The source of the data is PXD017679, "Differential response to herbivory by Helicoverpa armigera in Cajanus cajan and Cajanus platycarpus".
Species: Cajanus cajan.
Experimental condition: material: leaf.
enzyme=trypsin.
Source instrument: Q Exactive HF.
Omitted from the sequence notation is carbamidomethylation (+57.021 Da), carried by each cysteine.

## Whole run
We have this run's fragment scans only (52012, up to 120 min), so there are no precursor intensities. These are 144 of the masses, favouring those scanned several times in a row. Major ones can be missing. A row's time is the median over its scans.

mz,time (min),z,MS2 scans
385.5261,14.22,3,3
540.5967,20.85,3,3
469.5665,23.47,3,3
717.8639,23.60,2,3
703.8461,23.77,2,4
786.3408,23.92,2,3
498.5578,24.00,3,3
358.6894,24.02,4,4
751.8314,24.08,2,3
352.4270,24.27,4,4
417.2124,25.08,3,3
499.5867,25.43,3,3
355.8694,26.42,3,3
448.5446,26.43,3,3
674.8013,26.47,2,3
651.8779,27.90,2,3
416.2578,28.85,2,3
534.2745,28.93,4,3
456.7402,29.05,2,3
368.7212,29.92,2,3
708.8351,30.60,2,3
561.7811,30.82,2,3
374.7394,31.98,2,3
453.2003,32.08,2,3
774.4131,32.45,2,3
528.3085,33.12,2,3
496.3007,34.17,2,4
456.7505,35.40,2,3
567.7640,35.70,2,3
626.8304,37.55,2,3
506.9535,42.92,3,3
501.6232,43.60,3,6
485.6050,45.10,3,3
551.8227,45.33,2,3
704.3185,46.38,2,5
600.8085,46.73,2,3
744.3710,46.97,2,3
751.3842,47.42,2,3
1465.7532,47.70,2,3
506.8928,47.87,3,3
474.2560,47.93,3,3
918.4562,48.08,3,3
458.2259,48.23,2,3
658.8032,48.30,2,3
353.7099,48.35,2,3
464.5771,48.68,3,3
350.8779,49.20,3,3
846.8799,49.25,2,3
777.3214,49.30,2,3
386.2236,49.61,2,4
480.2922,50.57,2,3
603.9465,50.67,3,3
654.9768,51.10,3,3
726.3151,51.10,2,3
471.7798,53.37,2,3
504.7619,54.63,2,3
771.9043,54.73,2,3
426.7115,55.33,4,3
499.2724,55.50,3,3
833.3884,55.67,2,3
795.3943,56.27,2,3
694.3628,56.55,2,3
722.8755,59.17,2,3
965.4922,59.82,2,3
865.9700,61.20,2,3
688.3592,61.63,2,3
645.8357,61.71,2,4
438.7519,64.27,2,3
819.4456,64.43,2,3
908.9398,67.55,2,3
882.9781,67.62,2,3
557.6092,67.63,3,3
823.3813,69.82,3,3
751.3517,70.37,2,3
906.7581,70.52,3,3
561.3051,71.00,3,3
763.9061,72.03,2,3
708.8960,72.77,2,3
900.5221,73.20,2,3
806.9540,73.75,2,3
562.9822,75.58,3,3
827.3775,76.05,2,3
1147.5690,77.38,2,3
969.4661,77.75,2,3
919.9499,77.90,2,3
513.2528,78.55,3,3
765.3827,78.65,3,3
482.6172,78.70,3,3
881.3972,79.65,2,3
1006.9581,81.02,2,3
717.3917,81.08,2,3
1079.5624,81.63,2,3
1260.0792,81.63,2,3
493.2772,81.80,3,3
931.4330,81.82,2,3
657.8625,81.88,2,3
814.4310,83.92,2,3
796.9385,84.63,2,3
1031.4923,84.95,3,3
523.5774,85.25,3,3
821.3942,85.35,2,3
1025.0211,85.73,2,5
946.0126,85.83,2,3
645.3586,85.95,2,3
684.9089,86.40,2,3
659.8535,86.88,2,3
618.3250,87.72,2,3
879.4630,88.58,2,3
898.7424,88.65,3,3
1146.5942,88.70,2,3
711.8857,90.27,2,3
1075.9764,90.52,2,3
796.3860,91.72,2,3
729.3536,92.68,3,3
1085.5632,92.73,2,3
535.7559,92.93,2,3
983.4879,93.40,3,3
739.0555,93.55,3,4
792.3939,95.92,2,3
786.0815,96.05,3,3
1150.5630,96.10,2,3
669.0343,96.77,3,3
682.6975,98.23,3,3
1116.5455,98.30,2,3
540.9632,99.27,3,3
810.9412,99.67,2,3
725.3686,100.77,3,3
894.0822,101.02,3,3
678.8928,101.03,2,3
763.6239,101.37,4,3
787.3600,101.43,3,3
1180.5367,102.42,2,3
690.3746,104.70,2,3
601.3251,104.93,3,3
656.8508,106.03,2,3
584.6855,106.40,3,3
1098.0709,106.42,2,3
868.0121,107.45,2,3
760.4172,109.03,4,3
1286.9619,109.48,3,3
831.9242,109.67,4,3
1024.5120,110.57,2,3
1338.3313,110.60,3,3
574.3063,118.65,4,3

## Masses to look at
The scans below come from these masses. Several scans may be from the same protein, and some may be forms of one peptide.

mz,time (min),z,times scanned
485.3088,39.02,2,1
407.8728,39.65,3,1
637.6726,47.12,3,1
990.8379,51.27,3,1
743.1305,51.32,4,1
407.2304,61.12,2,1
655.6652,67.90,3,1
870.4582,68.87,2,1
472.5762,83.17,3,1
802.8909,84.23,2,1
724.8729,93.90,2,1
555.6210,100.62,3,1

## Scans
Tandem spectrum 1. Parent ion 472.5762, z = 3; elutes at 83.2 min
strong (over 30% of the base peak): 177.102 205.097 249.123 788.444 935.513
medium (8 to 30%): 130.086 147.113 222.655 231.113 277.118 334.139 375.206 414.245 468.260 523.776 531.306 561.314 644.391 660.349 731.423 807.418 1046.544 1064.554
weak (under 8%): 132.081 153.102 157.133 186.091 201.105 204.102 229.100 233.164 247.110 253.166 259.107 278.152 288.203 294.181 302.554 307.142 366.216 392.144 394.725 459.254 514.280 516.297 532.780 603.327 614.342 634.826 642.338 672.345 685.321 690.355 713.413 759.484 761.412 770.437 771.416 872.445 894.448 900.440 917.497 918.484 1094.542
Fragment annotation:
- y(1)+, 147.113
- y(2)+, 278.152
- y(3)+, 375.206
- y(4)+, 531.306
- y(5)+, 644.391
- y(6)+, 731.423
- y(6)++, 366.216
- y(7)+, 788.444
- y(7)++, 394.725
- y(8)+, 935.513
- y(8)++, 468.260
- y(9)+, 1064.554
- y(9)++, 532.780
- y(11)++, 634.826
- b(2)+, 205.097
- y(1)-NH3+, 130.086
- y(4)-NH3+, 514.280
- y(6)-H2O+, 713.413
- y(7)-H2O+, 770.437
- y(7)-NH3+, 771.416
- y(8)-H2O+, 917.497
- y(8)-NH3+, 918.484
- y(8)-H2O++, 459.254
- y(9)-H2O+, 1046.544
- y(9)-H2O++, 523.776
- a(2)+, 177.102
- int. PM-CO, 201.105
- int. PM, 229.100
- int. FE-CO, 249.123
- int. FE-H2O, 259.107
- int. FE, 277.118
- int. GFE, 334.139
- int. GSLR, 414.245
Top candidate: FGFEFGSLRPMK
Probability correct: 0.99
Not ruled out: none
Protein: Glutamate--cysteine ligase (KK1_011877, A0A151TF55)

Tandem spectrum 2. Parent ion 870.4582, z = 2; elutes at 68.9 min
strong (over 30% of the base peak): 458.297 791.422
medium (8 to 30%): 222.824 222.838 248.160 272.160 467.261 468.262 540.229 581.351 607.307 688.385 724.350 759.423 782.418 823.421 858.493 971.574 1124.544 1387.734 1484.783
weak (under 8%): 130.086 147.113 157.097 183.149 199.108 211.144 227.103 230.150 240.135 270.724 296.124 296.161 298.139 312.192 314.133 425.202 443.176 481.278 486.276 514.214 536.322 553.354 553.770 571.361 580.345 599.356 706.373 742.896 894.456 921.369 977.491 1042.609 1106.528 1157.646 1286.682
Fragment annotation:
- y(1)+, 147.113
- y(2)+, 248.160
- y(4)+, 458.297
- y(6)+, 688.385
- y(7)+, 759.423
- y(8)+, 858.493
- y(9)+, 971.574
- y(10)+, 1042.609
- y(11)+, 1157.646
- y(12)+, 1286.682
- y(13)+, 1387.734
- y(14)+, 1484.783
- y(14)++, 742.896
- y(15)++, 791.422
- y(1)-NH3+, 130.086
- y(2)-H2O+, 230.150
- y(15)-H2O++, 782.418
- int. PL-CO, 183.149
- int. PT, 199.108
- int. PL, 211.144
- int. EP, 227.103
- int. VAT, 272.160
- int. PPT, 296.161
- int. PLT, 312.192
- int. PPTE, 425.202
- int. PTED, 443.176
- int. PTEDA, 514.214
- int. PPTED, 540.229
Top candidate: ASPPTEDALVATEPLTK
Probability correct: 0.99
Not ruled out: none
Protein: Glutamate--cysteine ligase (KK1_011877, A0A151TF55)

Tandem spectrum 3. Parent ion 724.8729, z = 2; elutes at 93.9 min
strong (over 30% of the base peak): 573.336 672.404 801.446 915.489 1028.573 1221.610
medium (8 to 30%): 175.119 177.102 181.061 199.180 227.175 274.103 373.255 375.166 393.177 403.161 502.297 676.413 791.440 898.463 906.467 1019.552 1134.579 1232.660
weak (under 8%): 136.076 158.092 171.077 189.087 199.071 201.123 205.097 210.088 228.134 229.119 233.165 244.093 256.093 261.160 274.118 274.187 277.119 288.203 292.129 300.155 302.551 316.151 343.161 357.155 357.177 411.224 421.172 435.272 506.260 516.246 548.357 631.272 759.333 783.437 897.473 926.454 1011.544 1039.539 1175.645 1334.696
Fragment annotation:
- y(1)+, 175.119
- y(2)+, 274.187
- y(3)+, 373.255
- y(4)+, 502.297
- y(5)+, 573.336
- y(6)+, 672.404
- y(7)+, 801.446
- y(8)+, 915.489
- y(9)+, 1028.573
- y(10)+, 1175.645
- y(11)+, 1232.660
- b(3)+, 274.103
- b(4)+, 421.172
- y(1)-NH3+, 158.092
- y(7)-H2O+, 783.437
- y(8)-H2O+, 897.473
- y(8)-NH3+, 898.463
- y(9)-NH3+, 1011.544
- b(2)-H2O+, 199.071
- b(3)-H2O+, 256.093
- b(4)-H2O+, 403.161
- b(5)-H2O+, 516.246
- b(6)-NH3+, 631.272
- b(7)-H2O+, 759.333
- a(2)+, 189.087
- a(4)+, 393.177
- int. GF-CO, 177.102
- int. EV-CO, 201.123
- int. GF, 205.097
- int. LN, 228.134
- int. EV, 229.119
- int. FL-CO, 233.165
- int. NE, 244.093
- int. FL, 261.160
- int. SGF-H2O, 274.118
- int. SGF, 292.129
- int. EVA, 300.155
- int. NEV, 343.161
- int. LNE, 357.177
Top candidate: ESGFLNEVAEVVR
Probability correct: 0.99
Not ruled out: none
Protein: Glutamate--cysteine ligase (KK1_011877, A0A151TF55)

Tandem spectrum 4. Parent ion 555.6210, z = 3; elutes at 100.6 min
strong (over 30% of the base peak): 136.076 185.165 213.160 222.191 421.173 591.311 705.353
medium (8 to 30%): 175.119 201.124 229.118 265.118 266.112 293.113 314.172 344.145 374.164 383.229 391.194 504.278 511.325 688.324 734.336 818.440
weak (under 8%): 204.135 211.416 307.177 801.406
Fragment annotation:
- y(1)+, 175.119
- y(3)+, 391.194
- y(4)+, 504.278
- y(5)+, 591.311
- y(6)+, 705.353
- y(7)+, 818.440
- b(2)+, 293.113
- b(3)+, 421.173
- b(6)+, 734.336
- y(3)-NH3+, 374.164
- y(6)-NH3+, 688.324
- y(7)-NH3+, 801.406
- a(2)+, 265.118
- int. SI, 201.124
- int. IAE, 314.172
- Y immonium, 136.076
Top candidate: YEQIAELLNSISER
Probability correct: 0.99
Not ruled out: none
Protein: Glutamate--cysteine ligase (KK1_011877, A0A151TF55)

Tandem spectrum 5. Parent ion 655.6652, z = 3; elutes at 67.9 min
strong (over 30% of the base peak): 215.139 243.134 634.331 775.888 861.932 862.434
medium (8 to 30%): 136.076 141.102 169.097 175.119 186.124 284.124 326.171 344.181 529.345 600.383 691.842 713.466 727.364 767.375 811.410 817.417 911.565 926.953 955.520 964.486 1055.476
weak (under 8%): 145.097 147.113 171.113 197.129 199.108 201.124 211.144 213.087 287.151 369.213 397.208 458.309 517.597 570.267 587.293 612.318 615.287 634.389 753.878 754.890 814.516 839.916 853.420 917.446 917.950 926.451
Fragment annotation:
- y(1)+, 175.119
- y(7)+, 817.417
- y(8)+, 964.486
- y(10)++, 634.331
- y(11)++, 691.842
- y(12)++, 727.364
- y(13)++, 775.888
- y(14)++, 811.410
- y(15)++, 861.932
- y(16)++, 926.451
- b(2)+, 243.134
- b(3)+, 344.181
- y(13)-NH3++, 767.375
- y(15)-NH3++, 853.420
- y(16)-H2O++, 917.446
- b(3)-H2O+, 326.171
- b(4)-H2O+, 397.208
- a(2)+, 215.139
- int. AP-CO, 141.102
- int. AP, 169.097
- int. PT-CO, 171.113
- int. PT, 199.108
- int. PAD, 284.124
- int. PADFR, 587.293
- y(15)++ M+1, 862.434
- y(16)-H2O++ M+1, 917.950
Top candidate: LETAPADFRFPTTNQTR
Probability correct: 0.99
Not ruled out: none
Protein: Cytochrome c oxidase subunit 6B (KK1_005203, A0A151TZY7)

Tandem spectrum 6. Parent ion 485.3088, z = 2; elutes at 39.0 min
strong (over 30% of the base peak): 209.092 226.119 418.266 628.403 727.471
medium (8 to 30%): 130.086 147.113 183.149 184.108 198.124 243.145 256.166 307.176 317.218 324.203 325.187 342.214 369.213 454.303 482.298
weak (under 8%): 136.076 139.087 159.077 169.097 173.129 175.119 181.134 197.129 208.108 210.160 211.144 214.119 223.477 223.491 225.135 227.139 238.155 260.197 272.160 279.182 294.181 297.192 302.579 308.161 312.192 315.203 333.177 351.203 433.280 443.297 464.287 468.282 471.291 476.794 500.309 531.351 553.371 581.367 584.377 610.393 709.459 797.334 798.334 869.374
Fragment annotation:
- y(1)+, 147.113
- y(2)+, 260.197
- y(3)+, 317.218
- y(4)+, 418.266
- y(5)+, 531.351
- y(6)+, 628.403
- y(7)+, 727.471
- b(2)+, 243.145
- b(3)+, 342.214
- y(1)-NH3+, 130.086
- y(6)-H2O+, 610.393
- y(7)-H2O+, 709.459
- b(2)-H2O+, 225.135
- b(2)-NH3+, 226.119
- b(3)-H2O+, 324.203
- b(3)-NH3+, 325.187
- prec-NH3++, 476.794
- int. TG, 159.077
- int. PI-CO, 183.149
- int. VP, 197.129
- int. PI, 211.144
- int. ITG, 272.160
- int. PIT-H2O, 294.181
- int. PIT, 312.192
- int. PITG, 369.213
- int. PITGL, 482.298
Top candidate: NKVPITGLK
Probability correct: 0.99
Not ruled out: none
Protein: Glutamate--cysteine ligase (KK1_011877, A0A151TF55)

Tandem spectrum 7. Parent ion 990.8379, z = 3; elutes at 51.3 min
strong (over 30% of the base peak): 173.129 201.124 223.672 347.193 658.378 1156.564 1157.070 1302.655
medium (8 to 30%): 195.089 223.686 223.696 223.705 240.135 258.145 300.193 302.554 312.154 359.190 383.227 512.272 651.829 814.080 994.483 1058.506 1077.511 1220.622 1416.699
Fragment annotation:
- y(3)+, 347.193
- y(11)+, 1077.511
- y(13)+, 1302.655
- y(13)++, 651.829
- y(14)+, 1416.699
- y(20)++, 1058.506
- y(22)++, 1156.564
- y(23)++, 1220.622
- b(2)+, 201.124
- b(3)+, 300.193
- b(6)+, 658.378
- y(2)-H2O+, 258.145
- b(4)-H2O+, 383.227
- b(5)-H2O+, 512.272
- a(2)+, 173.129
- int. TEK, 359.190
- y(22)++ M+1, 1157.070
Top candidate: TVVTEKPVEVNEVENPKEAASGESVAEK at M+1
Probability correct: 0.90
Not ruled out: none
Protein: Cytochrome c oxidase subunit 6B (KK1_005203, A0A151TZY7)

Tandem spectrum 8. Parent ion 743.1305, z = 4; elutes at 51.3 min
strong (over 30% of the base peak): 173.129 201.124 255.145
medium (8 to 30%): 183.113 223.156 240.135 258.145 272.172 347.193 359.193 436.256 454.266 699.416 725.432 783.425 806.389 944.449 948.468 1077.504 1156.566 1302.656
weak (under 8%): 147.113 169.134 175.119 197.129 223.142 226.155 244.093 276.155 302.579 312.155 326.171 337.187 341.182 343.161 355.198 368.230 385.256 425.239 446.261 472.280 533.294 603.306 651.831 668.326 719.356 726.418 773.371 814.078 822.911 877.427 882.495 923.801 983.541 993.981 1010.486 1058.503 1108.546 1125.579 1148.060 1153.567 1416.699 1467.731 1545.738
Fragment annotation:
- y(1)+, 147.113
- y(2)+, 276.155
- y(3)+, 347.193
- y(4)+, 446.261
- y(5)+, 533.294
- y(7)+, 719.356
- y(8)+, 806.389
- y(9)+, 877.427
- y(10)+, 948.468
- y(11)+, 1077.504
- y(12)++, 603.306
- y(13)+, 1302.656
- y(13)++, 651.831
- y(14)+, 1416.699
- y(15)+, 1545.738
- y(15)++, 773.371
- y(16)++, 822.911
- y(18)++, 944.449
- y(19)++, 993.981
- y(20)++, 1058.503
- y(22)++, 1156.566
- y(23)+++, 814.078
- y(26)+++, 923.801
- b(2)+, 201.124
- b(9)+, 983.541
- y(2)-H2O+, 258.145
- y(22)-NH3++, 1148.060
- b(2)-H2O+, 183.113
- a(2)+, 173.129
- int. PV-CO, 169.134
- int. PV, 197.129
- int. KP, 226.155
- int. NE, 244.093
- int. PVE, 326.171
- int. EKP-H2O, 337.187
- int. TEK-H2O, 341.182
- int. EVN, 343.161
- int. EKP, 355.198
- int. TEK, 359.193
- int. PVEV, 425.239
- int. EKPV, 454.266
- int. PVEVNE, 668.326
Top candidate: TVVTEKPVEVNEVENPKEAASGESVAEK
Probability correct: 0.99
Not ruled out: none
Protein: Cytochrome c oxidase subunit 6B (KK1_005203, A0A151TZY7)

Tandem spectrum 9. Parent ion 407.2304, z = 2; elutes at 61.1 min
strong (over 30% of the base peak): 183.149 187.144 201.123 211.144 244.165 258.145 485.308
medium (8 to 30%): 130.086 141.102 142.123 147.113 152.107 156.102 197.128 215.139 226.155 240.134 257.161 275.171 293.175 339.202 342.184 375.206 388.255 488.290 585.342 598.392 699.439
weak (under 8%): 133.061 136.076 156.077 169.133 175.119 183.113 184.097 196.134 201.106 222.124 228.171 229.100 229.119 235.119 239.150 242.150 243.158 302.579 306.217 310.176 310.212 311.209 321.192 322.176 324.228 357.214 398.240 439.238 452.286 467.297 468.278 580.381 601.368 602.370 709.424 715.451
Fragment annotation:
- y(1)+, 147.113
- y(2)+, 244.165
- y(3)+, 375.206
- y(4)+, 488.290
- y(5)+, 585.342
- y(5)++, 293.175
- b(2)+, 229.119
- y(1)-NH3+, 130.086
- y(2)-H2O+, 226.155
- a(2)+, 201.123
- int. IPI, 324.228
- int. PIM, 342.184
- int. PIMP, 439.238
Top candidate: DIPIMPK
Probability correct: 0.80
Not ruled out: something else 0.20
Protein: Glutamate--cysteine ligase (KK1_011877, A0A151TF55), if the peptide is right

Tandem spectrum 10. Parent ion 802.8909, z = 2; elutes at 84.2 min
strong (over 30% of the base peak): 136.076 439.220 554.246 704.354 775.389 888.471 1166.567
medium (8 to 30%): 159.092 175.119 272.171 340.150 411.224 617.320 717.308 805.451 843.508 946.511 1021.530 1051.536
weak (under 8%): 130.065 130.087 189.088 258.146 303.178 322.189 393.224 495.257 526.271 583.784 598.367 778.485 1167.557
Fragment annotation:
- y(1)+, 175.119
- y(2)+, 272.171
- y(5)+, 617.320
- y(6)+, 704.354
- y(7)+, 775.389
- y(8)+, 888.471
- y(9)+, 1051.536
- y(9)++, 526.271
- y(10)+, 1166.567
- y(10)++, 583.784
- b(3)+, 340.150
- b(4)+, 439.220
- b(5)+, 554.246
- b(6)+, 717.308
- a(4)+, 411.224
- Y immonium, 136.076
Top candidate: [Gln->pyro-Glu]-QDLVDYLASGCKPR
Probability correct: 0.99
Not ruled out: none
Protein: Glutamate--cysteine ligase (KK1_011877, A0A151TF55)

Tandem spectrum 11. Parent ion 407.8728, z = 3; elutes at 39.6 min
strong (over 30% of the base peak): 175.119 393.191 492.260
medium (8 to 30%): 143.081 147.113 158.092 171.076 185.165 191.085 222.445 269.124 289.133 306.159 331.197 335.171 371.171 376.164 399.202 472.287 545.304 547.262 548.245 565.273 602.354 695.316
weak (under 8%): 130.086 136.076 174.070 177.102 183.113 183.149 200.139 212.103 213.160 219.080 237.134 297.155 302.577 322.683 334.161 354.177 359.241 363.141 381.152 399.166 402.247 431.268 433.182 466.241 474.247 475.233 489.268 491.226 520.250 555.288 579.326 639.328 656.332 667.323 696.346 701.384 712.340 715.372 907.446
Fragment annotation:
- y(1)+, 175.119
- y(2)+, 306.159
- y(3)+, 393.191
- y(4)+, 492.260
- y(5)+, 639.328
- y(6)+, 696.346
- y(8)+, 907.446
- y(1)-NH3+, 158.092
- y(2)-NH3+, 289.133
- y(3)-NH3+, 376.164
- y(4)-H2O+, 474.247
- y(4)-NH3+, 475.233
- b(3)-H2O+, 297.155
- b(6)-H2O+, 565.273
- b(7)-H2O+, 712.340
- int. SM-CO, 191.085
- int. PN, 212.103
- int. SM, 219.080
- int. PNG, 269.124
Top candidate: EGKPNGFVSMR
Probability correct: 0.99
Not ruled out: none
Protein: Glutamate--cysteine ligase (KK1_011877, A0A151TF55)

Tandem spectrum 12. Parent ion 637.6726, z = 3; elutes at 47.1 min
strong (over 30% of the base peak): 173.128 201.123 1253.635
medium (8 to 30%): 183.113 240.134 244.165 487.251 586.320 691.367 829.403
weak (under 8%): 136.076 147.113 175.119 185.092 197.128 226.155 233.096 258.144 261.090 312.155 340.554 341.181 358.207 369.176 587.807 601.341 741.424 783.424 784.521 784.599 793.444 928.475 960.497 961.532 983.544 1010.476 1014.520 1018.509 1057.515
Compared with scan 8, this peptide measures about 1058.50 Da lighter. Shared peaks include that scan's b(2)+, b(9)+ and y(1)+. Shifted by that mass: scan 8's y(13)+ to 244.165 (y(2)+ here), y(14)+ to 358.207 (y(3)+ here), y(15)+ to 487.251 (y(4)+ here).
Fragment annotation:
- y(1)+, 147.113
- y(2)+, 244.165
- y(3)+, 358.207
- y(4)+, 487.251
- y(5)+, 586.320
- y(7)+, 829.403
- y(8)+, 928.475
- y(9)+, 1057.515
- y(11)+, 1253.635
- y(12)++, 691.367
- b(2)+, 201.123
- b(9)+, 983.544
- y(2)-H2O+, 226.155
- y(3)-NH3+, 341.181
- b(2)-H2O+, 183.113
- a(2)+, 173.128
- int. PV, 197.128
- int. EK-H2O, 240.134
- int. EK, 258.144
Top candidate: TVVTEKPVEVNEVENPK
Probability correct: 0.99
Not ruled out: none
Protein: Cytochrome c oxidase subunit 6B (KK1_005203, A0A151TZY7)

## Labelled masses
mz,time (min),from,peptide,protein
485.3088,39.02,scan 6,NKVPITGLK,Glutamate--cysteine ligase (A0A151TF55)
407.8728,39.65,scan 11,EGKPNGFVSMR,Glutamate--cysteine ligase (A0A151TF55)
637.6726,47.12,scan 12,TVVTEKPVEVNEVENPK,Cytochrome c oxidase subunit 6B (A0A151TZY7)
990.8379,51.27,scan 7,TVVTEKPVEVNEVENPKEAASGESVAEK at M+1,Cytochrome c oxidase subunit 6B (A0A151TZY7)
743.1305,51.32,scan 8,TVVTEKPVEVNEVENPKEAASGESVAEK,Cytochrome c oxidase subunit 6B (A0A151TZY7)
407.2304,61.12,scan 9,DIPIMPK (uncertain),"Glutamate--cysteine ligase (A0A151TF55), if the peptide is right"
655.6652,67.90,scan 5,LETAPADFRFPTTNQTR,Cytochrome c oxidase subunit 6B (A0A151TZY7)
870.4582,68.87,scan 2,ASPPTEDALVATEPLTK,Glutamate--cysteine ligase (A0A151TF55)
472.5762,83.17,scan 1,FGFEFGSLRPMK,Glutamate--cysteine ligase (A0A151TF55)
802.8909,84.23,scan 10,[Gln->pyro-Glu]-QDLVDYLASGCKPR,Glutamate--cysteine ligase (A0A151TF55)
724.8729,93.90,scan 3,ESGFLNEVAEVVR,Glutamate--cysteine ligase (A0A151TF55)
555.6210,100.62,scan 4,YEQIAELLNSISER,Glutamate--cysteine ligase (A0A151TF55)

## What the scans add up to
- Scans 1, 2, 3, 4, 6, 10 and 11: 7 peptides of Glutamate--cysteine ligase (KK1_011877, A0A151TF55). These scans cover residues 57-87, 99-124, 272-282, 424-432 and 462-474 of its 483 residues. Scan 9 may belong here too.
- Scans 5, 7, 8 and 12: 3 peptides of Cytochrome c oxidase subunit 6B (KK1_005203, A0A151TZY7). These scans cover residues 23-50 and 105-121 of its 176 residues.